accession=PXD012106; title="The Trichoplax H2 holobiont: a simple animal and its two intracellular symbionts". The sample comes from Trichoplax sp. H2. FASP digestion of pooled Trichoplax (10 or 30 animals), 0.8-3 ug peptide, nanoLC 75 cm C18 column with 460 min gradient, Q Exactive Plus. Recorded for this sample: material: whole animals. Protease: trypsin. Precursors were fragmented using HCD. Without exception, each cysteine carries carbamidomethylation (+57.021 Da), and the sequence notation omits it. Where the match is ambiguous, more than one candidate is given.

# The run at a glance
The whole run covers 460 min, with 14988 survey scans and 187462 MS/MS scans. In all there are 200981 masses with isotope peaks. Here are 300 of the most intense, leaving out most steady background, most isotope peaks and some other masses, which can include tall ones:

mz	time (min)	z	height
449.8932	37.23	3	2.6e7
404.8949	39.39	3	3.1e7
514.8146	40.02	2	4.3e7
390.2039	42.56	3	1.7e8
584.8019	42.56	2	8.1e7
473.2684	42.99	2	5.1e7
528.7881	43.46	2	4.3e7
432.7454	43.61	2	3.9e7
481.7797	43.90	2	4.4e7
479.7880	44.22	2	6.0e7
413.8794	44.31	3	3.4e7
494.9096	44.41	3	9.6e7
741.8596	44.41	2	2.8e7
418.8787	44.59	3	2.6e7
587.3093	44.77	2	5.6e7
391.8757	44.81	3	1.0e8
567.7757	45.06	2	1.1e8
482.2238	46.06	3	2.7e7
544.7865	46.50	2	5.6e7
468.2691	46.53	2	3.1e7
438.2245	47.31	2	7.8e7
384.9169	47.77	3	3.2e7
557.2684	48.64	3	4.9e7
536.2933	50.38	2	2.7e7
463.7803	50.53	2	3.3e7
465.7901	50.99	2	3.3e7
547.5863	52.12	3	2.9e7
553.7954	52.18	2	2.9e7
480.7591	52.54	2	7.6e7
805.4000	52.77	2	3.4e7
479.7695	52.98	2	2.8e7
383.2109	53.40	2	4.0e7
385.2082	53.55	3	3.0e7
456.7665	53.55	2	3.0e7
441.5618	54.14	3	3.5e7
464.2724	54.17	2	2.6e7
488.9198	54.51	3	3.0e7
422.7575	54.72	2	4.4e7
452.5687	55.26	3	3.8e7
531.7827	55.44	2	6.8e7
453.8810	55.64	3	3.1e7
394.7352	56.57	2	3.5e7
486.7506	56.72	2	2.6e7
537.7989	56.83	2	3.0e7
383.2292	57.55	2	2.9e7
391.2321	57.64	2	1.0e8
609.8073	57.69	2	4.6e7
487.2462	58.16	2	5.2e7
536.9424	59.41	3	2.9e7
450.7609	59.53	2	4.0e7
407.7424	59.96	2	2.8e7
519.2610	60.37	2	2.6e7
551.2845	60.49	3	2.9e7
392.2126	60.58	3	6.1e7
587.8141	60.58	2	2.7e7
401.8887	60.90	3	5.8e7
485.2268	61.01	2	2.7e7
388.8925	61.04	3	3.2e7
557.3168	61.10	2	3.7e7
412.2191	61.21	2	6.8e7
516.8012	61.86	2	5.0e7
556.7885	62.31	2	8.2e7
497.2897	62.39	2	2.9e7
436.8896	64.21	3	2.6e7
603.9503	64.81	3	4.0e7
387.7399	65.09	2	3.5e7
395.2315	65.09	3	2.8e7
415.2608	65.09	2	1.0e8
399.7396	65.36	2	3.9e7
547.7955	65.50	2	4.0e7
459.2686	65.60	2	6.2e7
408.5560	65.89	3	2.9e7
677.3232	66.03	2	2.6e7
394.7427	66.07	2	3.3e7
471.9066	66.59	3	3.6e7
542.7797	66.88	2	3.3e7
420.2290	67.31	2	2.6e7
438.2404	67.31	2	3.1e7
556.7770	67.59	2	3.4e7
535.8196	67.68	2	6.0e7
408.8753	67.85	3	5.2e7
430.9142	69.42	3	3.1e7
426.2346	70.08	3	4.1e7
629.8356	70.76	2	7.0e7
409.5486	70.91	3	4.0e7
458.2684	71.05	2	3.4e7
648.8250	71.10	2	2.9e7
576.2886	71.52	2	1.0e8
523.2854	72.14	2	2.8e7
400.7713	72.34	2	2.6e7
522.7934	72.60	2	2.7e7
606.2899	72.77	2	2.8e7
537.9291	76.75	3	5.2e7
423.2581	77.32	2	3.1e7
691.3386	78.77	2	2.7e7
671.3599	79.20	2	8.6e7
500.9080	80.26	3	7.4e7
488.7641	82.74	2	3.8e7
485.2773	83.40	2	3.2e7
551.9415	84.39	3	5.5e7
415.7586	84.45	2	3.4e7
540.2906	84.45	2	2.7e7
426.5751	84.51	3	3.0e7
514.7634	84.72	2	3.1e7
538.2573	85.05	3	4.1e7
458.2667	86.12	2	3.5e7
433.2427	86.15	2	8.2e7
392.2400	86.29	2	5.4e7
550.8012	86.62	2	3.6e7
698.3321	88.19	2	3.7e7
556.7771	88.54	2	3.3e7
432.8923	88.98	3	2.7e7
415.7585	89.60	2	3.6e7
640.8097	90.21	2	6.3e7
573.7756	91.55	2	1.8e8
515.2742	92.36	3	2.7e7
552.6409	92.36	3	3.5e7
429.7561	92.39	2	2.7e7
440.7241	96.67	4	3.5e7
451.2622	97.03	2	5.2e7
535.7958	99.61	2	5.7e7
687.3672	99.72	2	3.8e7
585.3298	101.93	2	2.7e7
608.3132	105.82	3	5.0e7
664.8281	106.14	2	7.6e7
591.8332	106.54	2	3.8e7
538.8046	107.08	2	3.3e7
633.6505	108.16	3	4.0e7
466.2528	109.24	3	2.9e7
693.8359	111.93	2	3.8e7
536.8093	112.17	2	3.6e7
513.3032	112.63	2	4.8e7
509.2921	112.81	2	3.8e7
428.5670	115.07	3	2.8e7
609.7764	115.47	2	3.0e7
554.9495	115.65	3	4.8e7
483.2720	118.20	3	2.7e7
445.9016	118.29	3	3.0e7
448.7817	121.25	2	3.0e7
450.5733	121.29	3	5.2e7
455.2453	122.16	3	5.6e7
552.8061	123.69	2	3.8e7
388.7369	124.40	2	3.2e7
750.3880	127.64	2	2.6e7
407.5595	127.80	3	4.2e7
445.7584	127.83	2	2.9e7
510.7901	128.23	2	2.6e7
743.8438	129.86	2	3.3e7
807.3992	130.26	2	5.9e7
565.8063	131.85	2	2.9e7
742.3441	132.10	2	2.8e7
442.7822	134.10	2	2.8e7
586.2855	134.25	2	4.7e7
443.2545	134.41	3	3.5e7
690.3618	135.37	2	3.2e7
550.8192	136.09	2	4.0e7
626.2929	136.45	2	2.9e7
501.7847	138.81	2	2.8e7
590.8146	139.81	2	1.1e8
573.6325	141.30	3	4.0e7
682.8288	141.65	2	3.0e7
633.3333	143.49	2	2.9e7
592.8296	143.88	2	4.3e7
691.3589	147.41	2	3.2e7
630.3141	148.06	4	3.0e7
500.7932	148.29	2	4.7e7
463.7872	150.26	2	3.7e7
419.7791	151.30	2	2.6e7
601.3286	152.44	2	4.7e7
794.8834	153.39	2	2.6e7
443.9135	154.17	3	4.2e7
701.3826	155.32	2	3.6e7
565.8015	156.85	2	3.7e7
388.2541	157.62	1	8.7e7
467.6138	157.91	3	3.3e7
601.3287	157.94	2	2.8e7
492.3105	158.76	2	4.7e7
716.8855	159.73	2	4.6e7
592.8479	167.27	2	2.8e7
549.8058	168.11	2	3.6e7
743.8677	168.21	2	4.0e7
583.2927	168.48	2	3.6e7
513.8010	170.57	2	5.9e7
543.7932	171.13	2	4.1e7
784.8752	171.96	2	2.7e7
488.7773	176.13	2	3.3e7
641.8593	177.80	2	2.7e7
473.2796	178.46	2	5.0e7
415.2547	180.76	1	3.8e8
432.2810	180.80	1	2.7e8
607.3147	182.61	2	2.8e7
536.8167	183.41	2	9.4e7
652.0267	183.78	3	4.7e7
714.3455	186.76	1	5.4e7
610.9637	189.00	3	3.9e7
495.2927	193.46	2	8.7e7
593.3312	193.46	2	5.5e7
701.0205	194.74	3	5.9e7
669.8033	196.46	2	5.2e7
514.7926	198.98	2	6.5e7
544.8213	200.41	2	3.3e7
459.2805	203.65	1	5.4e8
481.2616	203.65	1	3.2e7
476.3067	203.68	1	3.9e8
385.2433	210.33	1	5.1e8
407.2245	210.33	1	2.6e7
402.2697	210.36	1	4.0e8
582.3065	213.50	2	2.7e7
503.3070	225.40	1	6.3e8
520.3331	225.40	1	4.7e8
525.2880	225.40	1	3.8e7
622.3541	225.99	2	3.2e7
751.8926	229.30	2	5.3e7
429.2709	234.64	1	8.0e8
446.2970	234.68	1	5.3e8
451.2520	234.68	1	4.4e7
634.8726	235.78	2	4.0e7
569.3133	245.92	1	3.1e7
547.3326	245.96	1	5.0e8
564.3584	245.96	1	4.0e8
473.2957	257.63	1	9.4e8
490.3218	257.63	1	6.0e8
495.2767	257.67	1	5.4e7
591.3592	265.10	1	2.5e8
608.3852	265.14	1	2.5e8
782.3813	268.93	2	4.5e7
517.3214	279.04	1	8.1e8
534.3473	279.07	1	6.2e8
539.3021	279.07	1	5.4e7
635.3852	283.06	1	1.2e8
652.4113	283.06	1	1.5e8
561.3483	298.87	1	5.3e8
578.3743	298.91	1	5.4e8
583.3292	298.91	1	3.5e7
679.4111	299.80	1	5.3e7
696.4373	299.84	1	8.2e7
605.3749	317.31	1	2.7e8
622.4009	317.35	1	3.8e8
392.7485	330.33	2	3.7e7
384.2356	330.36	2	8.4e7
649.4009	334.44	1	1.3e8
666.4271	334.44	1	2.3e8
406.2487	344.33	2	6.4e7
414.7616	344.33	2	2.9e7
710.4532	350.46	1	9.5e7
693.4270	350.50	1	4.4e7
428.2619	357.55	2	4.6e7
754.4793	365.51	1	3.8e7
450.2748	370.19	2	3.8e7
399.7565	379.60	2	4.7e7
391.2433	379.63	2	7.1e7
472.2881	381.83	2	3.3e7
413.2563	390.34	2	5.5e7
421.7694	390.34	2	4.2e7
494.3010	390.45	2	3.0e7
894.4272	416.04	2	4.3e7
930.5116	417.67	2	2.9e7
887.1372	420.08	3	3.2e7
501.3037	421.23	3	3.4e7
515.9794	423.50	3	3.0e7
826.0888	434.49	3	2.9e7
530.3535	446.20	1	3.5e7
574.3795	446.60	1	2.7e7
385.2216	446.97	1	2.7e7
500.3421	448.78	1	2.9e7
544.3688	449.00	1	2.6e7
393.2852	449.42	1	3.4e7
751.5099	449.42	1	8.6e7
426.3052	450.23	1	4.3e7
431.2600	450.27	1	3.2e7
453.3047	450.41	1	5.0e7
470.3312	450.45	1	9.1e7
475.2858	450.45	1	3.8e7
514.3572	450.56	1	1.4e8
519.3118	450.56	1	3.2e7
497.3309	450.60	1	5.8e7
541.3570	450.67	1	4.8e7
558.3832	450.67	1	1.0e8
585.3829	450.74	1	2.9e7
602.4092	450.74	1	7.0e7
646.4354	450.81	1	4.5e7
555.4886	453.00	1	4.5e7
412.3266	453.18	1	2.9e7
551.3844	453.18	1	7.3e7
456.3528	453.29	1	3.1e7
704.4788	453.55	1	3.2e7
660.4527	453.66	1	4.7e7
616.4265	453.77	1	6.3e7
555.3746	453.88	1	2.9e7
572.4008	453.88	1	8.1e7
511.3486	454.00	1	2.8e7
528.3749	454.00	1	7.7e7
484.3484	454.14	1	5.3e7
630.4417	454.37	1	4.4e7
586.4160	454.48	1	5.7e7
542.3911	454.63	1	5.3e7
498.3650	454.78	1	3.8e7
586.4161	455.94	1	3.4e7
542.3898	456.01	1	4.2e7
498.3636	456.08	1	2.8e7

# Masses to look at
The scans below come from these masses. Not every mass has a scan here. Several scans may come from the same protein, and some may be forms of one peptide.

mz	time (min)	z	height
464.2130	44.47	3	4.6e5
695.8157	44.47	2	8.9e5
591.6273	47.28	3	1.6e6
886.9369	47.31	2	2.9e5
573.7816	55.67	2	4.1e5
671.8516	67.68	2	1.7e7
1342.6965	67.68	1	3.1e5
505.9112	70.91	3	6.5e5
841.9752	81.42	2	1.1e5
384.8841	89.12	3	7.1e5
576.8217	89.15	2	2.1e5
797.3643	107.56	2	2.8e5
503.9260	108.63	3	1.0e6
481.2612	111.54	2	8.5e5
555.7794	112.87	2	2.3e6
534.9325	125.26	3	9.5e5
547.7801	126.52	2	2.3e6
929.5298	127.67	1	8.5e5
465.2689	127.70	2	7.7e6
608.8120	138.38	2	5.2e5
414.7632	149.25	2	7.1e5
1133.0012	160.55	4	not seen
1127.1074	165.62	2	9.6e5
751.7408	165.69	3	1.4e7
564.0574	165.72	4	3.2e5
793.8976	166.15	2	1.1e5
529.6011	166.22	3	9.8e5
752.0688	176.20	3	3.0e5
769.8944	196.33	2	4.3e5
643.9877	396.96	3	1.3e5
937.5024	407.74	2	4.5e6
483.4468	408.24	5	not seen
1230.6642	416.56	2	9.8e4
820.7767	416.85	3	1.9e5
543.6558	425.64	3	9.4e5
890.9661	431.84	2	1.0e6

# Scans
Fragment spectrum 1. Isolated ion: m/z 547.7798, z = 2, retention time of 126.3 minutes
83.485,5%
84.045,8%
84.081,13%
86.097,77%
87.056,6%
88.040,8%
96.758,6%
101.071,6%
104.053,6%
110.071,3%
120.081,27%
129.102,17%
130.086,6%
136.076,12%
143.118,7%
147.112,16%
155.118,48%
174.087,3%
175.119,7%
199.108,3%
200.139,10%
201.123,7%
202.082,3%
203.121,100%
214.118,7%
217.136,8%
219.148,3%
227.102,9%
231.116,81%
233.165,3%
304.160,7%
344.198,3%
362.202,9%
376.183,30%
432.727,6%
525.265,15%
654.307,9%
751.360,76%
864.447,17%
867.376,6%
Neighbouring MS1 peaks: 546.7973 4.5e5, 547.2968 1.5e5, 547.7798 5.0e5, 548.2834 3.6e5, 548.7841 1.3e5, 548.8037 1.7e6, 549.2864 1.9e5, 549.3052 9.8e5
Ion assignments: 147.112 (y1 +K); 362.202 (y4 +GGT); 525.265 (y5 +Y); 654.307 (y6 +E); 751.360 (y7 +P); 376.183 (y7^2); 864.447 (y8 +L); 432.727 (y8^2); 231.116 (b2 +VM); 344.198 (b3 +L); 129.102 (y1-18); 130.086 (y1-17); 203.121 (a2); 199.108 (int(PE-28)); 227.102 (int(PE)); 84.045 (E-18 immonium); 84.081 (K-17 immonium); 86.097 (L/I immonium); 104.053 (M immonium); 136.076 (Y immonium)
What it could be:
* VMLPEYGGTK	very high, 99%

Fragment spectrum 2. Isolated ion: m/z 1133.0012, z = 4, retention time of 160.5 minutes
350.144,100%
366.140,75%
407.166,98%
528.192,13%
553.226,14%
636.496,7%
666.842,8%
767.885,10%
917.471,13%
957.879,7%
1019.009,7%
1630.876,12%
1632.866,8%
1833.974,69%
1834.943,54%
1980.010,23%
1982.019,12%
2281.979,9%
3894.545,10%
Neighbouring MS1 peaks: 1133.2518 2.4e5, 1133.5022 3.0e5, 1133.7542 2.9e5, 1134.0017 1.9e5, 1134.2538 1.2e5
Ion assignments: no assignments
What it could be: unidentified

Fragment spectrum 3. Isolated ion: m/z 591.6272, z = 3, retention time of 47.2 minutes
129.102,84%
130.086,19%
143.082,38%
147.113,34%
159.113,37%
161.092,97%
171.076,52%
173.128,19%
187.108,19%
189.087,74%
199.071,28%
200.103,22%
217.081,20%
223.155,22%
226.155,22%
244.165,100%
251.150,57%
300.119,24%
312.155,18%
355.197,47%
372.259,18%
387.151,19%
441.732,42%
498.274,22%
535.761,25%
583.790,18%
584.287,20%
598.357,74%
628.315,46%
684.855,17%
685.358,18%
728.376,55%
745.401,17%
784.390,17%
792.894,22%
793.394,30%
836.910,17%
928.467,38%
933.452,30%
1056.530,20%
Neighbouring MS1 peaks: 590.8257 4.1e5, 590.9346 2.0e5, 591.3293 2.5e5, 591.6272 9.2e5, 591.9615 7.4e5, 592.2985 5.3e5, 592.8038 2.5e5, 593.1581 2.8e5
Ion assignments: 147.113 (y1 +K); 244.165 (y2 +P); 372.259 (y3 +K); 251.150 (y4^2 +E); 598.357 (y5 +P); 928.467 (y8 +SNE); 1056.530 (y9 +Q); 628.315 (y11^2 +AQ); 684.855 (y12^2 +I); 728.376 (y13^2 +S); 792.894 (y14^2 +E); 189.087 (b2 +TS); 129.102 (y1-18); 130.086 (y1-17); 226.155 (y2-18); 355.197 (y6-18^2); 583.790 (y10-18^2); 584.287 (y10-17^2); 784.390 (y14-17^2); 171.076 (b2-18); 300.119 (b3-18); 387.151 (b4-18); 161.092 (a2); 199.071 (int(SE-18)); 200.103 (int(AQ)); 217.081 (int(SE)); 685.358 (y12^2+i); 793.394 (y14^2+i)
What it could be:
* TSESIAQQSNEPEKPK	very high, 99%

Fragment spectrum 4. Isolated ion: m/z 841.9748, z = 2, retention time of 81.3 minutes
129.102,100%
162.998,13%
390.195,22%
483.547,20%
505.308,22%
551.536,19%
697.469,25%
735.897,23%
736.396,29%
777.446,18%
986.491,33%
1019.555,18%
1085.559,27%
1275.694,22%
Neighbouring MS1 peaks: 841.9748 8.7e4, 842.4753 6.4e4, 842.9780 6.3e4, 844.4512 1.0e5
Ion assignments: 390.195 (y3 +NEK); 986.491 (y10); 1085.559 (y11 +V); 735.897 (y15^2); 697.469 (b7); 129.102 (y1-18); 736.396 (y15^2+i)
What it could be:
* VLKGTVVATGPGNVNEK	high, 90%

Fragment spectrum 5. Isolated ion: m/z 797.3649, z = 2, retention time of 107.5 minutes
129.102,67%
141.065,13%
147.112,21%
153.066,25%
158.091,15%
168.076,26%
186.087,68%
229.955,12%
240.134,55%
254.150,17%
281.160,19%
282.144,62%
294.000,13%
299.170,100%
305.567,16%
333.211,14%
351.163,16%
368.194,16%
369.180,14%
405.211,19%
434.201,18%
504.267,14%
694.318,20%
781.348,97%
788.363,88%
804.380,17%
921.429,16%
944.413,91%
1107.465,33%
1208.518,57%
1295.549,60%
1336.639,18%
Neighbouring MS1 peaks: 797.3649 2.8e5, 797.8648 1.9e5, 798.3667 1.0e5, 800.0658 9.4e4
Ion assignments: 147.112 (y1 +K); 333.211 (y3 +SV); 694.318 (y6 +SNC); 781.348 (y7 +S); 944.413 (y8 +Y); 1107.465 (y9 +Y); 1208.518 (y10 +T); 1295.549 (y11 +S); 186.087 (b2 +QG); 299.170 (b3 +L); 129.102 (y1-18); 168.076 (b2-18); 281.160 (b3-18); 282.144 (b3-17); 368.194 (b4-18); 158.091 (a2)
What it could be:
* QGLSTYYSSNCSVK	very high, 99%

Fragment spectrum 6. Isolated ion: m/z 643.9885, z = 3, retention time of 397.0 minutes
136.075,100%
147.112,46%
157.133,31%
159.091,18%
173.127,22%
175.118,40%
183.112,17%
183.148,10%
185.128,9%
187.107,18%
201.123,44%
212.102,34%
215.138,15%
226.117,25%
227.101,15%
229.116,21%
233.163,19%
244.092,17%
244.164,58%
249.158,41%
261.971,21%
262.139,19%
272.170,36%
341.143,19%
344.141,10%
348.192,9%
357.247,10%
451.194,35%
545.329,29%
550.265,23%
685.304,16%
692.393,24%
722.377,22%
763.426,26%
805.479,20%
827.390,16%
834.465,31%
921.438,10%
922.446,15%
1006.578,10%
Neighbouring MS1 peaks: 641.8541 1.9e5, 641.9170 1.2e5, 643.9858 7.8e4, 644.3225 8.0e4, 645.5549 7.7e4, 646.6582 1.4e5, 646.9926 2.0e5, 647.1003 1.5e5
Ion assignments: 147.112 (y1 +K); 262.139 (y2 +D); 545.329 (y5 +GLI); 692.393 (y6 +F); 763.426 (y7 +A); 834.465 (y8 +A); 685.304 (b5); 226.117 (b2-18); 227.101 (b2-17); 341.143 (int(PNE)); 136.075 (Y immonium)
What it could be:
* DKYMFPNEAAAFGLIDK	high, 90%

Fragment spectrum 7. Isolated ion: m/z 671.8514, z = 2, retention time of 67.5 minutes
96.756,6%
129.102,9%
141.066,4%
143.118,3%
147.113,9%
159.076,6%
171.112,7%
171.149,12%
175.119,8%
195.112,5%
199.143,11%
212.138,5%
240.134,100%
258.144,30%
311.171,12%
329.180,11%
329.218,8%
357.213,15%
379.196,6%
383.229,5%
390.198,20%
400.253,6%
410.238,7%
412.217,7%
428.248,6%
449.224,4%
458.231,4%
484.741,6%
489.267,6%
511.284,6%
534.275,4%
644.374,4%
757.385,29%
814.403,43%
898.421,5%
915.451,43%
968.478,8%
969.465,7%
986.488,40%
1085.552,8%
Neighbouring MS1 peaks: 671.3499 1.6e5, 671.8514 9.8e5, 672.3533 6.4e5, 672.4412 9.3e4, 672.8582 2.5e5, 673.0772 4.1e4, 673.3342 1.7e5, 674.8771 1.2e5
Compared with scan 4, the neutral mass is about 340.25 Da lighter. Shared peaks include that scan's y3, y10 and y11. Shifted by that mass: that scan's b7 to 357.213 (b4 here).
Ion assignments: 147.113 (y1 +K); 390.198 (y3 +NE); 489.267 (y4 +V); 757.385 (y7 +PGN); 379.196 (y7^2); 814.403 (y8 +G); 915.451 (y9 +T); 458.231 (y9^2); 986.488 (y10 +A); 1085.552 (y11 +V); 159.076 (b2 +GT); 258.144 (b3 +V); 357.213 (b4 +V); 428.248 (b5 +A); 129.102 (y1-18); 898.421 (y9-17); 449.224 (y9-18^2); 968.478 (y10-18); 969.465 (y10-17); 484.741 (y10-18^2); 534.275 (y11-18^2); 141.066 (b2-18); 240.134 (b3-18); 410.238 (b5-18); 511.284 (b6-18); 329.218 (a4); 400.253 (a5); 143.118 (int(VA-28)); 171.112 (int(VA)); 171.149 (int(VV-28)); 199.143 (int(VV)); 329.180 (int(VATG))
What it could be:
* GTVVATGPGNVNEK	very high, 99%

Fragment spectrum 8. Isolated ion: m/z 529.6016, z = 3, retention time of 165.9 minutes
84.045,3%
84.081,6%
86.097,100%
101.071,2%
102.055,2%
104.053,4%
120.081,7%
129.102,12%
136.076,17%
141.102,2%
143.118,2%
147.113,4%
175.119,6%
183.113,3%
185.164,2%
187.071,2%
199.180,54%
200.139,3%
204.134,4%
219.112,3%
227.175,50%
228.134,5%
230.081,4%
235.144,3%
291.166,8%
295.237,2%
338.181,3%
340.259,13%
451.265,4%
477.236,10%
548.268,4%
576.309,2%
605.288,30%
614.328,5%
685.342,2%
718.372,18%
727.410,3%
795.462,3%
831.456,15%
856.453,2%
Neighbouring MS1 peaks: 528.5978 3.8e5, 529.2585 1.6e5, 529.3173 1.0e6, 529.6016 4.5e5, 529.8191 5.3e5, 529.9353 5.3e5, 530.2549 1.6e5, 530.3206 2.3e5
Ion assignments: 175.119 (y1 +R); 338.181 (y2 +Y); 451.265 (y3 +L); 614.328 (y4 +Y); 727.410 (y5 +L); 856.453 (y6 +E); 228.134 (b2 +LN); 200.139 (a2); 84.045 (E-18 immonium); 84.081 (K-17 immonium); 86.097 (L/I immonium); 102.055 (E immonium); 104.053 (M immonium); 136.076 (Y immonium)
What it could be:
* LNMEDKELYLYR	very high, 99%

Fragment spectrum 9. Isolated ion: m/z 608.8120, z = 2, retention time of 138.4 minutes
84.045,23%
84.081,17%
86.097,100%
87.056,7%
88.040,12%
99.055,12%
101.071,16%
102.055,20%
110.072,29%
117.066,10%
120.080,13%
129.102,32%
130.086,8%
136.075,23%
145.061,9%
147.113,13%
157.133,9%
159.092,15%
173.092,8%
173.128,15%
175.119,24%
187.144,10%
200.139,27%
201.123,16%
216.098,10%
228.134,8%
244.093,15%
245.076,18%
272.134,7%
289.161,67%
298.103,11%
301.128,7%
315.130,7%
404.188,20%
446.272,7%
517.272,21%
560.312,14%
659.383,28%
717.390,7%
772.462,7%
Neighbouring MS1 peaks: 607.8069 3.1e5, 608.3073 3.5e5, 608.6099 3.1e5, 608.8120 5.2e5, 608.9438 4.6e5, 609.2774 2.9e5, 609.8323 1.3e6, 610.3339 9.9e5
Ion assignments: 175.119 (y1 +R); 446.272 (y4 +SAL); 560.312 (y5 +N); 659.383 (y6 +V); 772.462 (y7 +I); 298.103 (b3-18); 102.055 (a1); 173.092 (a2); 84.045 (E-18 immonium); 86.097 (L/I immonium); 87.056 (N immonium); 88.040 (D immonium)
What it could be:
* EADEIVNSALR	very high, 99%

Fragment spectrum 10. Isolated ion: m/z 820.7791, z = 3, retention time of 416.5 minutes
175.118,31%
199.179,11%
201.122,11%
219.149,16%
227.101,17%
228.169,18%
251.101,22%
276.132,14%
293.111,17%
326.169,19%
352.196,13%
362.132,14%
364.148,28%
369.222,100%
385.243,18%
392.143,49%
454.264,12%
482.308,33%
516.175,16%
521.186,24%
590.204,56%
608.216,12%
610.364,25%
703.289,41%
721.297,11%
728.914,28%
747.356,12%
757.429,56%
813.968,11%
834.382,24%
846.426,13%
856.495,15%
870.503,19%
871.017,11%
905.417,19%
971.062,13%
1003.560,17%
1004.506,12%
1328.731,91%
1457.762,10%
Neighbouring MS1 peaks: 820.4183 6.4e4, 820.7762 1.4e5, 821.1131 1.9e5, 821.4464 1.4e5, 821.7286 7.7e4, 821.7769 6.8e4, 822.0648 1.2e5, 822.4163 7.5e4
Ion assignments: 175.118 (y1 +R); 369.222 (y3 +PP); 482.308 (y4 +L); 610.364 (y5 +Q); 757.429 (y6 +F); 856.495 (y7 +V); 1003.560 (y8 +F); 1328.731 (y11 +PEV); 728.914 (y12^2 +K); 813.968 (y14^2 +AV); 870.503 (y15^2 +L); 392.143 (b3 +[Acetyl]-ADY); 521.186 (b4 +E); 608.216 (b5 +S); 721.297 (b6 +I); 834.382 (b7 +L); 905.417 (b8 +A); 1457.762 (b13); 352.196 (y3-17); 590.204 (b5-18); 703.289 (b6-18); 364.148 (a3); 201.122 (int(SI)); 227.101 (int(PE)); 228.169 (int(VK)); 276.132 (int(FQ)); 293.111 (int(YE)); 326.169 (int(PEV)); 385.243 (int(SILA)); 454.264 (int(VKPE))
What it could be:
* [Acetyl]-ADYESILAVKPEVFVFQLPPR	very high, 99%

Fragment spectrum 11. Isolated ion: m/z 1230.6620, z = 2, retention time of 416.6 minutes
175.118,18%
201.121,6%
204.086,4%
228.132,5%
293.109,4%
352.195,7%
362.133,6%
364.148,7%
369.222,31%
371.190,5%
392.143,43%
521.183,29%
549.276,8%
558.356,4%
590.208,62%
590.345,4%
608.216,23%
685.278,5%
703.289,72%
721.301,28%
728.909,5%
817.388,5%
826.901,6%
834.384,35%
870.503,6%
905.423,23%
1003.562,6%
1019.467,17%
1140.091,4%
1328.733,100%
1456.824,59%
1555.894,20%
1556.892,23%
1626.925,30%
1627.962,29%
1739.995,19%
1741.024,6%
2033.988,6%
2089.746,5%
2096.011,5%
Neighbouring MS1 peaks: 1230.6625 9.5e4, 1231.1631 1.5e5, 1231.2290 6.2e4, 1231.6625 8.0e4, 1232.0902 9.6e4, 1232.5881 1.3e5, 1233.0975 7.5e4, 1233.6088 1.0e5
Same neutral mass as scan 10, in a different charge state and at about the same time. Recurring here: that scan's b7, b8, y1, y3, y8, y11, y12^2 and y15^2.
Ion assignments: 175.118 (y1 +R); 369.222 (y3 +PP); 1003.562 (y8); 1328.733 (y11 +PEV); 1456.824 (y12 +K); 728.909 (y12^2); 1555.894 (y13 +V); 1626.925 (y14 +A); 1739.995 (y15 +L); 870.503 (y15^2); 392.143 (b3 +[Acetyl]-ADY); 521.183 (b4 +E); 608.216 (b5 +S); 721.301 (b6 +I); 834.384 (b7 +L); 905.423 (b8 +A); 352.195 (y3-17); 590.208 (b5-18); 703.289 (b6-18); 364.148 (a3); 201.121 (int(SI)); 293.109 (int(YE)); 1556.892 (y13+i)
What it could be:
* [Acetyl]-ADYESILAVKPEVFVFQLPPR	very high, 99%

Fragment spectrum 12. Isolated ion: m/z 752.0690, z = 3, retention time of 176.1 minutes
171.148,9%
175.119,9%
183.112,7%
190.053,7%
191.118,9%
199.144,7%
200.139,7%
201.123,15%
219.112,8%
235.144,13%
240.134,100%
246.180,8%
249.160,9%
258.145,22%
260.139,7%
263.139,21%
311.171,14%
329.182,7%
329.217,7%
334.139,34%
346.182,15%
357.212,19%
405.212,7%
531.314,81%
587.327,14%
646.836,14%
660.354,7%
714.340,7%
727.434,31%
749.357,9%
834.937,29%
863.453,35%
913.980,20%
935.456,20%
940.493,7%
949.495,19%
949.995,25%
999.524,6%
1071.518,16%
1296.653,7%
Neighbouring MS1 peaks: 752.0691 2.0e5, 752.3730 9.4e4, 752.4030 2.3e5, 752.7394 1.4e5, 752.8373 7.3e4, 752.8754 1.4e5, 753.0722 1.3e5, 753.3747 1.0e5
Ion assignments: 246.180 (y2 +VK); 531.314 (y5 +PTS); 834.937 (y16^2); 863.453 (y17^2 +G); 913.980 (y18^2 +T); 949.495 (y19^2 +A); 258.145 (b3 +GTV); 357.212 (b4 +V); 749.357 (b16^2); 940.493 (y19-18^2); 240.134 (b3-18); 329.217 (a4); 171.148 (int(VV-28)); 183.112 (int(TV-18)); 199.144 (int(VV)); 201.123 (int(TV)); 329.182 (int(VATG)); 949.995 (y19^2+i)
What it could be:
* GTVVATGPGN[Deamidated]VNEKGDLIPTSVK	low, 45%
* GTVVATGPGNVN[Deamidated]EKGDLIPTSVK	low, 40%
Same sequence; the site is what is uncertain.

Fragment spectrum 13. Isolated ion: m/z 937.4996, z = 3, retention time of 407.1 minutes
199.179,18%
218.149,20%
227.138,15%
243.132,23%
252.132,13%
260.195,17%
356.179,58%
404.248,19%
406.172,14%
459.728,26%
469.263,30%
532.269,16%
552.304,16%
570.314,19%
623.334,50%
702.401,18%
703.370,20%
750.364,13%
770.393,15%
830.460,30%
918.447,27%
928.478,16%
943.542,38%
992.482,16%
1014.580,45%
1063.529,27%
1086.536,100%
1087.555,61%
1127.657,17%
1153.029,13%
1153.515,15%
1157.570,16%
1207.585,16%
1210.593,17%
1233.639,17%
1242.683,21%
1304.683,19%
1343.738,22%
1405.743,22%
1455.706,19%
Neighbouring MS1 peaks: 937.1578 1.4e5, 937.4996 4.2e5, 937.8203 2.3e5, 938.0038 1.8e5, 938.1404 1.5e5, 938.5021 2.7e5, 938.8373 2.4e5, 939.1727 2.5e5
Ion assignments: 260.195 (y2 +IK); 702.401 (y6); 830.460 (y7 +Q); 943.542 (y8 +I); 1014.580 (y9 +A); 1127.657 (y10 +I); 1242.683 (y11 +D); 1343.738 (y12 +T); 623.334 (b5); 992.482 (b9); 1063.529 (b10 +A); 532.269 (b10^2); 1210.593 (b11 +F)
What it could be:
* IMIHQPSGQAFGQATDIAIQAEEIIK with an M+1 precursor	high, 90%

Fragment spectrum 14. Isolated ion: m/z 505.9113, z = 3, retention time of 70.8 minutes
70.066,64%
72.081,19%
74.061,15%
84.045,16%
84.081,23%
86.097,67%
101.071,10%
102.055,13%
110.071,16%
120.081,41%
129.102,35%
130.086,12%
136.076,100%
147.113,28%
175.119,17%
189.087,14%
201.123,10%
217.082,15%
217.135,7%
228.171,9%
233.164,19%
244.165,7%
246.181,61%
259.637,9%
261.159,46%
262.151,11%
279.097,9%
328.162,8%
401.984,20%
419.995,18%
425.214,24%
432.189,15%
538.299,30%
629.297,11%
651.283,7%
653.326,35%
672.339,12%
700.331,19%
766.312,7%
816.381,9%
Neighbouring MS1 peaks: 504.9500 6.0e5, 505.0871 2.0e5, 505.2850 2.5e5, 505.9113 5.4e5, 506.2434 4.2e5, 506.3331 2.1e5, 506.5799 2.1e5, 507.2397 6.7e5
Ion assignments: 175.119 (y1 +R); 262.151 (y2 +S); 425.214 (y3 +Y); 538.299 (y4 +I); 653.326 (y5 +D); 816.381 (y6 +Y); 629.297 (b6); 700.331 (b7 +A); 74.061 (a1); 672.339 (a7); 84.045 (E-18 immonium); 86.097 (L/I immonium); 101.071 (Q immonium); 102.055 (E immonium); 136.076 (Y immonium)
What it could be:
* TGRGEQAYDIYSR	very high, 99%

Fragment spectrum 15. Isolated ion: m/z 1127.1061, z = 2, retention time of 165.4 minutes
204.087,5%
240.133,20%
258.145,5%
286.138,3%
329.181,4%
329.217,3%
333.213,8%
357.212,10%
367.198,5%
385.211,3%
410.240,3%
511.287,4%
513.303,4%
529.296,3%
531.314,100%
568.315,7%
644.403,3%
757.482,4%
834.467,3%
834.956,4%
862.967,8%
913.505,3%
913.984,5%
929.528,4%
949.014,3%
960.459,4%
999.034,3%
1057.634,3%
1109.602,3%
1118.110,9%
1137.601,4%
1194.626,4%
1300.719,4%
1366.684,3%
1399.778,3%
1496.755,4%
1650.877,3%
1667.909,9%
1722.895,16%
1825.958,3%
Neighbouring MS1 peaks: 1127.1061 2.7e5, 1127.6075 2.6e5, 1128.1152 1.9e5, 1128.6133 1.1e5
Relative to scan 7, this peptide measures about 910.51 Da heavier. Shared peaks include that scan's b3 and b4. Moved by the same mass, divided by the ion's charge: scan 7's y1 to 1057.634 (y10 here), y3 to 1300.719 (y12 here), y4 to 1399.778 (y13 here), y7 to 1667.909 (y16 here), y7^2 to 834.467 (y16^2 here).
Ion assignments: 333.213 (y3 +SVK); 531.314 (y5 +PT); 644.403 (y6 +I); 757.482 (y7 +L); 929.528 (y9 +GD); 1057.634 (y10 +K); 1300.719 (y12 +NE); 1399.778 (y13 +V); 1667.909 (y16 +PGN); 834.467 (y16^2); 862.967 (y17^2 +G); 1825.958 (y18 +T); 949.014 (y19^2 +A); 258.145 (b3 +GTV); 357.212 (b4 +V); 529.296 (b6 +AT); 1496.755 (b16); 1722.895 (b18 +LI); 513.303 (y5-18); 1650.877 (y16-17); 240.133 (b3-18); 410.240 (b5-18); 511.287 (b6-18); 568.315 (b7-18); 329.217 (a4); 1118.110 (precursor-18^2); 286.138 (int(GDL)); 329.181 (int(VATG)); 385.211 (int(PTSV))
What it could be:
* GTVVATGPGNVNEKGDLIPTSVK	very high, 99%

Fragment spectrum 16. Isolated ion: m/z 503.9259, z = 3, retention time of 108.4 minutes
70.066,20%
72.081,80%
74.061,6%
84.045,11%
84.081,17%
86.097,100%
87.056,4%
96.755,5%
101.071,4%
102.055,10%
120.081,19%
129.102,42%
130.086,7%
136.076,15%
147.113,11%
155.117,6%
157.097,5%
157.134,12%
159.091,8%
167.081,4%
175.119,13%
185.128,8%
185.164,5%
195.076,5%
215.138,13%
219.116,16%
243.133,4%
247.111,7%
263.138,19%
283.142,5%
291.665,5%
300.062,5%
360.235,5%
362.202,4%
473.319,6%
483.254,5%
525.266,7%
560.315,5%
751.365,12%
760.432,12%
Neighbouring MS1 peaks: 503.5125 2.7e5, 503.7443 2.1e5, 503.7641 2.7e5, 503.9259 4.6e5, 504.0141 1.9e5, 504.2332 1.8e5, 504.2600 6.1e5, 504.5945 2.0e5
Compared with scan 1, this peptide measures about 415.21 Da heavier. Shared peaks include that scan's y1, y4, y5 and y7.
Ion assignments: 147.113 (y1 +K); 74.061 (y1^2); 362.202 (y4 +GGT); 525.266 (y5 +Y); 263.138 (y5^2); 751.365 (y7 +PE); 157.097 (b2 +VG); 130.086 (y1-17); 129.102 (a2); 219.116 (int(VM[Oxidation]-28)); 247.111 (int(VM[Oxidation])); 70.066 (P immonium); 72.081 (V immonium); 84.045 (E-18 immonium); 84.081 (K-17 immonium); 86.097 (L/I immonium); 102.055 (E immonium); 136.076 (Y immonium)
What it could be:
* VGDKVM[Oxidation]LPEYGGTK	high, 90%

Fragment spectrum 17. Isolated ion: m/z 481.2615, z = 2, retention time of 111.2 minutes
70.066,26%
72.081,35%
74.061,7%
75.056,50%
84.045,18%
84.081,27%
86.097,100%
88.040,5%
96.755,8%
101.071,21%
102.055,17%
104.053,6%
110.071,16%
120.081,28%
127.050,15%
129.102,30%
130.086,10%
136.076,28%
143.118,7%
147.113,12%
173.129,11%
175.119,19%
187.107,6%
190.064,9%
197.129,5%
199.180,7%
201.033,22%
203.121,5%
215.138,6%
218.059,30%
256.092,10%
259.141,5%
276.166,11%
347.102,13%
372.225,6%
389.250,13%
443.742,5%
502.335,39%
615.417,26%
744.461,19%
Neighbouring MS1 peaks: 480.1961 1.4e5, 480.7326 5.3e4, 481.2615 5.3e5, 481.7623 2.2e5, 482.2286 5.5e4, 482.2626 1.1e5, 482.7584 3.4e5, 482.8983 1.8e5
Ion assignments: 175.119 (y1 +R); 276.166 (y2 +T); 389.250 (y3 +I); 502.335 (y4 +L); 615.417 (y5 +I); 744.461 (y6 +E); 218.059 (b2 +GC); 347.102 (b3 +E); 259.141 (y2-17); 372.225 (y3-17); 443.742 (y7-18^2); 190.064 (a2); 197.129 (int(IT-18)); 215.138 (int(IT)); 74.061 (T immonium); 84.045 (E-18 immonium); 86.097 (L/I immonium); 102.055 (E immonium)
What it could be:
* GCEILITR	very high, 99%

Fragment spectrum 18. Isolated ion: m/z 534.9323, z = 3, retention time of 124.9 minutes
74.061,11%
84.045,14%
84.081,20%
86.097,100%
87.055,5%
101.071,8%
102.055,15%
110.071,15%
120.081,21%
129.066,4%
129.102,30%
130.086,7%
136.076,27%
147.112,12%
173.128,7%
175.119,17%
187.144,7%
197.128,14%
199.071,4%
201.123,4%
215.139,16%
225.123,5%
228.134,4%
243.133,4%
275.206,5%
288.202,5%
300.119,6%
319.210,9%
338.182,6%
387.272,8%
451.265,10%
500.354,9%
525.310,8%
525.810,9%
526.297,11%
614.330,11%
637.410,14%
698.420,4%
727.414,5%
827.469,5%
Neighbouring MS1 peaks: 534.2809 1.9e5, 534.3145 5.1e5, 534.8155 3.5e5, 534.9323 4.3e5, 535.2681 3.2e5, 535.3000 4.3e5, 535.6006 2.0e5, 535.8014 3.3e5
Relative to scan 8, the neutral mass is about 15.99 Da heavier. Shared peaks include that scan's b2, y1, y2, y3, y4 and y5.
Ion assignments: 175.119 (y1 +R); 338.182 (y2 +Y); 451.265 (y3 +L); 614.330 (y4 +Y); 727.414 (y5 +L); 228.134 (b2 +LN); 84.045 (E-18 immonium); 84.081 (K-17 immonium); 86.097 (L/I immonium); 87.055 (N immonium); 102.055 (E immonium); 136.076 (Y immonium)
What it could be:
* LNM[Oxidation]EDKELYLYR	very high, 99%

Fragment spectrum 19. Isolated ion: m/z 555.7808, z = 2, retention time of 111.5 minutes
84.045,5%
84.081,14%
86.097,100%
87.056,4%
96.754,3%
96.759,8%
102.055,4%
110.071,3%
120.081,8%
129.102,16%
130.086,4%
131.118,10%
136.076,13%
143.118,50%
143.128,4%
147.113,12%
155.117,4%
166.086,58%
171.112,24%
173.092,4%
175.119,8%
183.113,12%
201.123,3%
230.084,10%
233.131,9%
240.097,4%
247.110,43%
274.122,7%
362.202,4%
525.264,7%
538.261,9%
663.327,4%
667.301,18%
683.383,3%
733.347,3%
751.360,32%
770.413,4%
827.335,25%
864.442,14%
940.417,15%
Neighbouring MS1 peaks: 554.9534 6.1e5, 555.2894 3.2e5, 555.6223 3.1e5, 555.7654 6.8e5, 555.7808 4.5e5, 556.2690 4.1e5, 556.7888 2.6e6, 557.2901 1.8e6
Compared with scan 1, this peptide measures about 16.00 Da heavier. The peaks in common include that scan's y1, y4, y5, y7 and y8. Shifted by that mass: that scan's b2 to 247.110.
Ion assignments: 147.113 (y1 +K); 362.202 (y4 +GGT); 525.264 (y5 +Y); 751.360 (y7 +PE); 864.442 (y8 +L); 247.110 (b2 +VM[Oxidation]); 129.102 (y1-18); 130.086 (y1-17); 733.347 (y7-18); 183.113 (b2-64); 84.045 (E-18 immonium); 84.081 (K-17 immonium); 86.097 (L/I immonium); 102.055 (E immonium); 136.076 (Y immonium)
What it could be:
* VM[Oxidation]LPEYGGTK	very high, 99%
Another precursor seems to contribute: AVICESFER (2+), giving 171.112 (b2); 175.119 (y1); 538.261 (y4); 667.301 (y5); 827.335 (y6); 940.417 (y7)

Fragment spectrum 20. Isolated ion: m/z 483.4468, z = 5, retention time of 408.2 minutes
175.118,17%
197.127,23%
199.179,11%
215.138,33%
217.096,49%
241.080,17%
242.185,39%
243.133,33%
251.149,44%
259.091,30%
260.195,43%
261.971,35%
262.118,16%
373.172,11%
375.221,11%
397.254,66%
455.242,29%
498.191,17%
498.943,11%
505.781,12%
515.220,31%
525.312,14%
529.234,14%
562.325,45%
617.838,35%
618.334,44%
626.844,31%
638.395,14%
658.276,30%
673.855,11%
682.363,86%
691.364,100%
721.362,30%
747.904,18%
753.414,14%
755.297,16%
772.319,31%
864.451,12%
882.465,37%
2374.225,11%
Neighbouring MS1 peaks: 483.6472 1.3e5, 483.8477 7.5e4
Ion assignments: 260.195 (y2 +LK); 397.254 (y3 +H); 525.312 (y4 +Q); 638.395 (y5 +L); 753.414 (y6 +D); 882.465 (y7 +E); 505.781 (y8^2 +K); 562.325 (y9^2 +L); 375.221 (y9^3); 626.844 (y10^2 +E); 691.364 (y11^2 +E); 747.904 (y12^2 +I); 498.943 (y12^3); 262.118 (b2 +FN); 242.185 (y2-18); 864.451 (y7-18); 617.838 (y10-18^2); 618.334 (y10-17^2); 682.363 (y11-18^2); 215.138 (int(EI-28)); 241.080 (int(EE-18)); 243.133 (int(EI)); 251.149 (int(HL)); 259.091 (int(EE)); 373.172 (int(KED)); 515.220 (int(NERD)); 529.234 (int(ERDQ))
What it could be:
* FNERDQEIEELKEDLQHLK	very high, 99%

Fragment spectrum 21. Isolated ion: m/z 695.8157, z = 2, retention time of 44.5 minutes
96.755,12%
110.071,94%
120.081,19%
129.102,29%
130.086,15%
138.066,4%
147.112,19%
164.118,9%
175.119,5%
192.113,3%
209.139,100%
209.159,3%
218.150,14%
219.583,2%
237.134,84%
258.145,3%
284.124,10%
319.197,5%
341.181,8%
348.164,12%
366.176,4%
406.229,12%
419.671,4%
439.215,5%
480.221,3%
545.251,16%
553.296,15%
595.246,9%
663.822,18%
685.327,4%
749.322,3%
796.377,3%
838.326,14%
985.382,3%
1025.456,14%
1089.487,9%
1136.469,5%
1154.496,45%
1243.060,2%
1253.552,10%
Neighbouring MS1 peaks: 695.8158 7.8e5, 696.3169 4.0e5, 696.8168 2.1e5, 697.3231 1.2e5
Ion assignments: 147.112 (y1 +K); 218.150 (y2 +A); 319.197 (y3 +T); 406.229 (y4 +S); 553.296 (y5 +F); 796.377 (y7 +QD); 1025.456 (y9 +ND); 1154.496 (y10 +E); 1253.552 (y11 +V); 237.134 (b2 +HV); 366.176 (b3 +E); 480.221 (b4 +N); 595.246 (b5 +D); 838.326 (b7 +QD); 419.671 (b7^2); 129.102 (y1-18); 130.086 (y1-17); 1136.469 (y10-18); 348.164 (b3-18); 209.139 (a2); 110.071 (H immonium); 120.081 (F immonium)
What it could be:
* HVENDQDFSTAK	very high, 99%

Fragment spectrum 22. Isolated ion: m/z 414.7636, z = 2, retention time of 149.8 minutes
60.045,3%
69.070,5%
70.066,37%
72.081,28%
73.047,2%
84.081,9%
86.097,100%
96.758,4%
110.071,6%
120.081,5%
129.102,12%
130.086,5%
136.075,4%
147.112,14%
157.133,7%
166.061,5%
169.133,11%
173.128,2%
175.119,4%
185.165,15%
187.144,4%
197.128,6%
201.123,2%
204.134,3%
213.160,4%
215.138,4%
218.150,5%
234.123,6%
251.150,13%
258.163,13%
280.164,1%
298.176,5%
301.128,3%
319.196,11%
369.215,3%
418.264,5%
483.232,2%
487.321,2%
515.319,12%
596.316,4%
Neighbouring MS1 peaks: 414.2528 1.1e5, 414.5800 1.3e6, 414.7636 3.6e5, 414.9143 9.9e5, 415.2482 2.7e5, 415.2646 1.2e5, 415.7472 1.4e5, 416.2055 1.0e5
Ion assignments: 147.112 (y1 +K); 204.134 (y2 +G); 487.321 (y5 +LGL); 213.160 (b2 +VL); 129.102 (y1-18); 130.086 (y1-17); 185.165 (a2); 72.081 (V immonium); 84.081 (K-17 immonium); 86.097 (L/I immonium)
What it could be:
* VLELGLGK	high, 95%

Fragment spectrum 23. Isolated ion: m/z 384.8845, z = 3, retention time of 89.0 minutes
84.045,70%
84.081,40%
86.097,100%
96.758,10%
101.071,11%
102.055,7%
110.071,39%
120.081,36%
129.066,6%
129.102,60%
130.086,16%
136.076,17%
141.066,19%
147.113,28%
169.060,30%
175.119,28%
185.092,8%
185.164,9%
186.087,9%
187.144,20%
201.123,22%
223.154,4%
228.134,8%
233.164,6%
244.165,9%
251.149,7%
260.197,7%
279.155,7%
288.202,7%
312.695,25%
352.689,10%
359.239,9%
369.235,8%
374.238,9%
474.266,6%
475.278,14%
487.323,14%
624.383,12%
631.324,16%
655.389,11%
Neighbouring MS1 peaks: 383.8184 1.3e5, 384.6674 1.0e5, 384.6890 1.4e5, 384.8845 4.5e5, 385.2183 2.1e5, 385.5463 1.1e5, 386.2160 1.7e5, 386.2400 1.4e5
Ion assignments: 147.113 (y1 +K); 260.197 (y2 +L); 374.238 (y3 +N); 487.323 (y4 +I); 244.165 (y4^2); 624.383 (y5 +H); 312.695 (y5^2); 369.235 (y6^2 +I); 129.102 (y1-18); 130.086 (y1-17); 475.278 (y8-17^2); 169.060 (b2-18); 102.055 (a1); 186.087 (int(GQ)); 223.154 (int(IH-28)); 228.134 (int(IN)); 251.149 (int(IH)); 84.045 (E-18 immonium); 84.081 (K-17 immonium); 86.097 (L/I immonium); 101.071 (Q immonium); 110.071 (H immonium)
What it could be:
* EGQTIHINLK	very high, 99%

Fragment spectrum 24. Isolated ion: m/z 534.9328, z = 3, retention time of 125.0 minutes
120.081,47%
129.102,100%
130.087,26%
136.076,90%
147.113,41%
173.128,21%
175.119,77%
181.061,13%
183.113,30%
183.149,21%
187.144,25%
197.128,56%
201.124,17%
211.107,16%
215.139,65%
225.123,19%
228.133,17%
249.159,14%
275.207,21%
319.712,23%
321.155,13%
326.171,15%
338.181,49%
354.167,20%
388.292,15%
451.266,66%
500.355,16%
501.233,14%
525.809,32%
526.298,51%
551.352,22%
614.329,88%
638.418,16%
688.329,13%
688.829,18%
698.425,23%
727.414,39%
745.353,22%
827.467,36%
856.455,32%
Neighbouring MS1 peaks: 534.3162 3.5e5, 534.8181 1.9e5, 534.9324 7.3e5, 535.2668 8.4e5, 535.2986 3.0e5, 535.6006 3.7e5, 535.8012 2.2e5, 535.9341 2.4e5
The same precursor as scan 18 and at about the same time. Recurring here: scan 18's b2, y1, y2, y3, y4 and y5.
Ion assignments: 175.119 (y1 +R); 338.181 (y2 +Y); 451.266 (y3 +L); 614.329 (y4 +Y); 727.414 (y5 +L); 856.455 (y6 +E); 688.329 (y10^2); 745.353 (y11^2 +N); 228.133 (b2 +LN); 321.155 (y2-17); 211.107 (b2-17); 136.076 (Y immonium); 688.829 (y10^2+i)
What it could be:
* LNM[Oxidation]EDKELYLYR	very high, 99%
Another precursor seems to contribute: ELEFYLKK (2+), giving 147.113 (y1); 275.207 (y2); 388.292 (y3); 551.352 (y4); 698.425 (y5); 827.467 (y6)

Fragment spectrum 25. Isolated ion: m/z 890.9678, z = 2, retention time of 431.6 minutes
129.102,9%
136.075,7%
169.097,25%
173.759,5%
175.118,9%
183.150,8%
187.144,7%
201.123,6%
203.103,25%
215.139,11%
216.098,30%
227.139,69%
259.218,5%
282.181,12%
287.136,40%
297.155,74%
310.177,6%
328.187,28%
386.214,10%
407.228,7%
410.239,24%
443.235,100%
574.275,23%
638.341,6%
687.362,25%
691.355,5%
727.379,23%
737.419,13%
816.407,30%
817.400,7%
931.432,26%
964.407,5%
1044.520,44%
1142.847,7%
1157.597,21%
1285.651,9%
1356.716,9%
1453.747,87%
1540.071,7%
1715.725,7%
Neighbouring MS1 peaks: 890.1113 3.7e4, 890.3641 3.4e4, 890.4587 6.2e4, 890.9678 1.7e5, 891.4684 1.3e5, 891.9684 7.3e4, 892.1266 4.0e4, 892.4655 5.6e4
Ion assignments: 175.118 (y1 +R); 386.214 (y3 +PN); 443.235 (y4 +G); 574.275 (y5 +M); 687.362 (y6 +L); 816.407 (y7 +E); 931.432 (y8 +D); 1044.520 (y9 +L); 1157.597 (y10 +L); 1285.651 (y11 +Q); 1453.747 (y13 +PA); 727.379 (y13^2); 227.139 (b2 +[Acetyl]-AL); 328.187 (b3 +T); 737.419 (b7); 310.177 (b3-18); 407.228 (b4-18); 169.097 (int(PA)); 187.144 (int(LT-28)); 215.139 (int(LT)); 297.155 (int(PAQ)); 410.239 (int(PAQL))
What it could be:
* [Acetyl]-ALTPAQLLDELMGPNR	very high, 99%

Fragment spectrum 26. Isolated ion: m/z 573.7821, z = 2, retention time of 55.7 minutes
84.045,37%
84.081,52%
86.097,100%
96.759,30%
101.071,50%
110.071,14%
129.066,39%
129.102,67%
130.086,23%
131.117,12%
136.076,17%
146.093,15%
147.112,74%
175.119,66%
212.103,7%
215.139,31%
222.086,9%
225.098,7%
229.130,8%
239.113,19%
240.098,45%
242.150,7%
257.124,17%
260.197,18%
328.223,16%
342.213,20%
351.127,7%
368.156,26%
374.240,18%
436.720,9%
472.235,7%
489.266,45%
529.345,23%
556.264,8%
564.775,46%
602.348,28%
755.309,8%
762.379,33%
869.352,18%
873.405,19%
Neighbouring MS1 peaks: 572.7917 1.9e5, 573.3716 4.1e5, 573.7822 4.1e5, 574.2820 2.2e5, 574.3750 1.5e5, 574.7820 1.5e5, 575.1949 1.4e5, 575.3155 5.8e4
Ion assignments: 147.112 (y1 +K); 260.197 (y2 +I); 374.240 (y3 +N); 489.266 (y4 +D); 602.348 (y5 +I); 762.379 (y6 +C); 257.124 (b2 +QQ); 129.102 (y1-18); 130.086 (y1-17); 472.235 (y4-17); 873.405 (y7-17); 436.720 (y7-18^2); 239.113 (b2-18); 240.098 (b2-17); 368.156 (b3-17); 755.309 (b6-18); 869.352 (b7-18); 101.071 (a1); 229.130 (a2); 564.775 (precursor-18^2); 84.045 (Q-17 immonium); 84.081 (K-17 immonium); 86.097 (L/I immonium)
What it could be:
* QQQCIDNIK	very high, 99%

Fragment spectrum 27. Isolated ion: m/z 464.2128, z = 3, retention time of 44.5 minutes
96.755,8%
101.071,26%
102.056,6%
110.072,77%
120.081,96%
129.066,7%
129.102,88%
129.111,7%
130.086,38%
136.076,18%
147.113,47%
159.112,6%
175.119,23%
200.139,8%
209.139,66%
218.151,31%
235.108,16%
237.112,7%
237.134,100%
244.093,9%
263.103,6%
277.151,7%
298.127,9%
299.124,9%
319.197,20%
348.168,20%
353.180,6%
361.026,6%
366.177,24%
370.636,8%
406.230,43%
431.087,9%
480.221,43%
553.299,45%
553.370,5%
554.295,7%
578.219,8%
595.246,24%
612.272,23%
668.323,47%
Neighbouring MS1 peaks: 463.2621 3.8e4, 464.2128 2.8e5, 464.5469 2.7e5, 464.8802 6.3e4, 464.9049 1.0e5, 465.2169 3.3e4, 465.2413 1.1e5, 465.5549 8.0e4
The same neutral mass as scan 21, in a different charge state and at about the same time. Shared peaks include scan 21's b3, b4, b5, y1, y2, y3, y4 and y5.
Ion assignments: 147.113 (y1 +K); 218.151 (y2 +A); 319.197 (y3 +T); 406.230 (y4 +S); 553.299 (y5 +F); 277.151 (y5^2); 668.323 (y6 +D); 237.134 (b2 +HV); 366.177 (b3 +E); 480.221 (b4 +N); 595.246 (b5 +D); 298.127 (b5^2); 129.102 (y1-18); 130.086 (y1-17); 200.139 (y2-18); 348.168 (b3-18); 578.219 (b5-17); 209.139 (a2); 235.108 (int(FS)); 244.093 (int(EN)); 263.103 (int(DF)); 101.071 (Q immonium); 102.056 (E immonium); 110.072 (H immonium); 120.081 (F immonium)
What it could be:
* HVENDQDFSTAK	very high, 99%

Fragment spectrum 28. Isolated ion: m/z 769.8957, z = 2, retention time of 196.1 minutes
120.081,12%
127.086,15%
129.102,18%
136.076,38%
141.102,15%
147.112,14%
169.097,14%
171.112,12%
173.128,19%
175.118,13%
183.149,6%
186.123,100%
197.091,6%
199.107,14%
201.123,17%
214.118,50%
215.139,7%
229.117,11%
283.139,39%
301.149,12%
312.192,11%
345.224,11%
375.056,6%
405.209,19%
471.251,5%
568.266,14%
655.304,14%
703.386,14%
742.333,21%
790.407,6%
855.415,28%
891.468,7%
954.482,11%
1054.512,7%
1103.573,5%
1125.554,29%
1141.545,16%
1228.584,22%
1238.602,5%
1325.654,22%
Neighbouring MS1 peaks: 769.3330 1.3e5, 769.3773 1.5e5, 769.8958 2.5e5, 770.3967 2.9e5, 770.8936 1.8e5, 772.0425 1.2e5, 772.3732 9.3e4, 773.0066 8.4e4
Ion assignments: 147.112 (y1 +K); 405.209 (y4 +GSN); 568.266 (y5 +Y); 655.304 (y6 +S); 742.333 (y7 +S); 855.415 (y8 +L); 954.482 (y9 +V); 1125.554 (y11 +GN); 1325.654 (y13 +SL); 214.118 (b2 +NV); 301.149 (b3 +S); 471.251 (b5 +LG); 129.102 (y1-18); 197.091 (b2-17); 283.139 (b3-18); 186.123 (a2); 171.112 (int(LG)); 173.128 (int(SL-28)); 201.123 (int(SL)); 136.076 (Y immonium)
What it could be:
* NVSLGNVLSSYGSNK	very high, 99%

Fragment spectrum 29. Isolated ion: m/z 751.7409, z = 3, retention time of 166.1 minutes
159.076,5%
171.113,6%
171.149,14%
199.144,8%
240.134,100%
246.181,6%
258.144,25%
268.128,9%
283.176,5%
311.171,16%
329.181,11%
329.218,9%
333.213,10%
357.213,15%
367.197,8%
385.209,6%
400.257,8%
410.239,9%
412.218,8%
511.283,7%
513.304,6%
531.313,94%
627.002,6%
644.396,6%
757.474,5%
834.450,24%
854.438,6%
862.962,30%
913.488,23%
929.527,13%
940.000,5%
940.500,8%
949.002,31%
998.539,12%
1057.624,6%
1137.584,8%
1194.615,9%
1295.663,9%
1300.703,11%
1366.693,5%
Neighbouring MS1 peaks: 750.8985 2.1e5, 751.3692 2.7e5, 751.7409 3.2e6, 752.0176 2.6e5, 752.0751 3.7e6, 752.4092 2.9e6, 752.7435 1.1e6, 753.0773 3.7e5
The same neutral mass as scan 15, at another charge. The peaks in common include that scan's y6, y7, y9, y10, y12, y16^2, y17^2 and y19^2.
Ion assignments: 246.181 (y2 +VK); 333.213 (y3 +S); 531.313 (y5 +PT); 644.396 (y6 +I); 757.474 (y7 +L); 929.527 (y9 +GD); 1057.624 (y10 +K); 1300.703 (y12 +NE); 834.450 (y16^2); 862.962 (y17^2 +G); 913.488 (y18^2 +T); 949.002 (y19^2 +A); 998.539 (y20^2 +V); 159.076 (b2 +GT); 258.144 (b3 +V); 357.213 (b4 +V); 854.438 (b10); 513.304 (y5-18); 940.000 (y19-18^2); 240.134 (b3-18); 410.239 (b5-18); 511.283 (b6-18); 329.218 (a4); 171.113 (int(VA)); 171.149 (int(VV-28)); 199.144 (int(VV)); 329.181 (int(VATG)); 385.209 (int(PTSV)); 940.500 (y19-18^2+i)
What it could be:
* GTVVATGPGNVNEKGDLIPTSVK	very high, 99%

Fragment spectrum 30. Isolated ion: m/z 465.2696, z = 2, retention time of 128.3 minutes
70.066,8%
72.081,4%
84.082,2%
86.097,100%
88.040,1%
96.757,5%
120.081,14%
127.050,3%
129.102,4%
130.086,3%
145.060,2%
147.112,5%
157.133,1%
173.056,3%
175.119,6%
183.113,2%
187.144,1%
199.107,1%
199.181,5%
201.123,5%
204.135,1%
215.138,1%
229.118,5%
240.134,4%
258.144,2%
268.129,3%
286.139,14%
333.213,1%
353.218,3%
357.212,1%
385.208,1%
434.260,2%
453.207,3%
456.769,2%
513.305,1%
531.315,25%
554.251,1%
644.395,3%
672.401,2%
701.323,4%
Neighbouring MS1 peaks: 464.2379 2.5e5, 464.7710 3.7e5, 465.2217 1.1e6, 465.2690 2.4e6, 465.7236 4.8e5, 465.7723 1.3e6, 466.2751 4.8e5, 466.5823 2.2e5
Against scan 15, this peptide measures about 1323.67 Da lighter. Recurring here: scan 15's y3, y5 and y6.
Ion assignments: 147.112 (y1 +K); 333.213 (y3 +SV); 434.260 (y4 +T); 531.315 (y5 +P); 644.395 (y6 +I); 173.056 (b2 +GD); 286.139 (b3 +L); 129.102 (y1-18); 130.086 (y1-17); 513.305 (y5-18); 268.129 (b3-18); 145.060 (a2); 258.144 (a3); 199.107 (int(PT)); 201.123 (int(DL-28)); 229.118 (int(DL)); 385.208 (int(PTSV)); 70.066 (P immonium); 72.081 (V immonium); 84.082 (K-17 immonium); 86.097 (L/I immonium); 88.040 (D immonium)
What it could be:
* GDLIPTSVK	very high, 99%

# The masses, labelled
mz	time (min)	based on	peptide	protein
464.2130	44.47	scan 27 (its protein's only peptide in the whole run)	HVENDQDFSTAK	Proteasome inhibitor PI31 subunit (B3S203) (rests on one peptide)
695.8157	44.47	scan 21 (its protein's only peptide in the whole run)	HVENDQDFSTAK	Proteasome inhibitor PI31 subunit (B3S203) (rests on one peptide)
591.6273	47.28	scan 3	TSESIAQQSNEPEKPK	NECAP PHear domain-containing protein (B3RZA3)
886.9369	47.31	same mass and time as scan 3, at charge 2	TSESIAQQSNEPEKPK	NECAP PHear domain-containing protein (B3RZA3)
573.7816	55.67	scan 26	QQQCIDNIK	GMP synthase (glutamine-hydrolyzing) (B3S031)
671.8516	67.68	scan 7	GTVVATGPGNVNEK	10 kDa heat shock protein, mitochondrial (B3RR12)
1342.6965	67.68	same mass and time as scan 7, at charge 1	GTVVATGPGNVNEK	10 kDa heat shock protein, mitochondrial (B3RR12)
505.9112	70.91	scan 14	TGRGEQAYDIYSR	ATP-dependent Clp protease proteolytic subunit (B3S3W8)
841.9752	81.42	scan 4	VLKGTVVATGPGNVNEK	10 kDa heat shock protein, mitochondrial (B3RR12)
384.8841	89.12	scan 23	EGQTIHINLK	NECAP PHear domain-containing protein (B3RZA3)
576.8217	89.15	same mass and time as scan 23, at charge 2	EGQTIHINLK	NECAP PHear domain-containing protein (B3RZA3)
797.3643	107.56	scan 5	QGLSTYYSSNCSVK	Dipeptidyl peptidase 3 (B3S0Q5)
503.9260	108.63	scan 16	VGDKVM[Oxidation]LPEYGGTK	10 kDa heat shock protein, mitochondrial (B3RR12)
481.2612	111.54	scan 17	GCEILITR	Dipeptidyl peptidase 3 (B3S0Q5)
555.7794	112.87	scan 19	VM[Oxidation]LPEYGGTK	10 kDa heat shock protein, mitochondrial (B3RR12)
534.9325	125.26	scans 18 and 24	LNM[Oxidation]EDKELYLYR	10 kDa heat shock protein, mitochondrial (B3RR12)
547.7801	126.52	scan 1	VMLPEYGGTK	10 kDa heat shock protein, mitochondrial (B3RR12)
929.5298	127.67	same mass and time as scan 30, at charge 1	GDLIPTSVK	10 kDa heat shock protein, mitochondrial (B3RR12)
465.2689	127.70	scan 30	GDLIPTSVK	10 kDa heat shock protein, mitochondrial (B3RR12)
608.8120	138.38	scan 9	EADEIVNSALR	GMP synthase (glutamine-hydrolyzing) (B3S031)
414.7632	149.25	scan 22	VLELGLGK	Dipeptidyl peptidase 3 (B3S0Q5)
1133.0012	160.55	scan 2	unlabelled	-
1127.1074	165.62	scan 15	GTVVATGPGNVNEKGDLIPTSVK	10 kDa heat shock protein, mitochondrial (B3RR12)
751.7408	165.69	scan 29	GTVVATGPGNVNEKGDLIPTSVK	10 kDa heat shock protein, mitochondrial (B3RR12)
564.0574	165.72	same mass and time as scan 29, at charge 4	GTVVATGPGNVNEKGDLIPTSVK	10 kDa heat shock protein, mitochondrial (B3RR12)
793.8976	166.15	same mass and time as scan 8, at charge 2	LNMEDKELYLYR	10 kDa heat shock protein, mitochondrial (B3RR12)
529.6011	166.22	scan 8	LNMEDKELYLYR	10 kDa heat shock protein, mitochondrial (B3RR12)
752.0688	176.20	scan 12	GTVVATGPGN[Deamidated]VNEKGDLIPTSVK (site uncertain)	10 kDa heat shock protein, mitochondrial (B3RR12)
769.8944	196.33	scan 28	NVSLGNVLSSYGSNK	Dipeptidyl peptidase 3 (B3S0Q5)
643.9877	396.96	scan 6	DKYMFPNEAAAFGLIDK	ATP-dependent Clp protease proteolytic subunit (B3S3W8)
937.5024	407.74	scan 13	IMIHQPSGQAFGQATDIAIQAEEIIK with an M+1 precursor	ATP-dependent Clp protease proteolytic subunit (B3S3W8)
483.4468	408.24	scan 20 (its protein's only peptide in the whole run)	FNERDQEIEELKEDLQHLK	Expressed protein (B3SDU6) (rests on one peptide)
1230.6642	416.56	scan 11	[Acetyl]-ADYESILAVKPEVFVFQLPPR	NECAP PHear domain-containing protein (B3RZA3)
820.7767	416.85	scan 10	[Acetyl]-ADYESILAVKPEVFVFQLPPR	NECAP PHear domain-containing protein (B3RZA3)
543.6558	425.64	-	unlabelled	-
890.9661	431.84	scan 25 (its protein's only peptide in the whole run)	[Acetyl]-ALTPAQLLDELMGPNR	LUC7-like protein (B3RQ49) (rests on one peptide)

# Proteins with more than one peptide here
- Scans 1, 4, 7, 8, 12, 15, 16, 18, 19, 24, 29 and 30: 7 peptides of 10 kDa heat shock protein, mitochondrial (TRIADDRAFT_37293, B3RR12, Trichoplax adhaerens). These scans cover residues 39-90 of its 100 residues.
- Scans 3, 10, 11 and 23: 3 peptides of NECAP PHear domain-containing protein (TRIADDRAFT_57380, B3RZA3, Trichoplax adhaerens). These scans cover residues 2-22, 129-144 and 151-160 of its 236 residues.
- Scans 5, 17, 22 and 28: 4 peptides of Dipeptidyl peptidase 3 (TRIADDRAFT_63309, B3S0Q5, Trichoplax adhaerens). These scans cover residues 156-177, 244-251 and 409-423 of its 723 residues.
- Scans 6, 13 and 14: 3 peptides of ATP-dependent Clp protease proteolytic subunit (TRIADDRAFT_64140, B3S3W8, Trichoplax adhaerens). These scans cover residues 35-47, 144-169 and 196-212 of its 226 residues.
- Scans 9 and 26: 2 peptides of GMP synthase (glutamine-hydrolyzing) (TRIADDRAFT_26341, B3S031, Trichoplax adhaerens). These scans cover residues 200-208 and 566-576 of its 667 residues.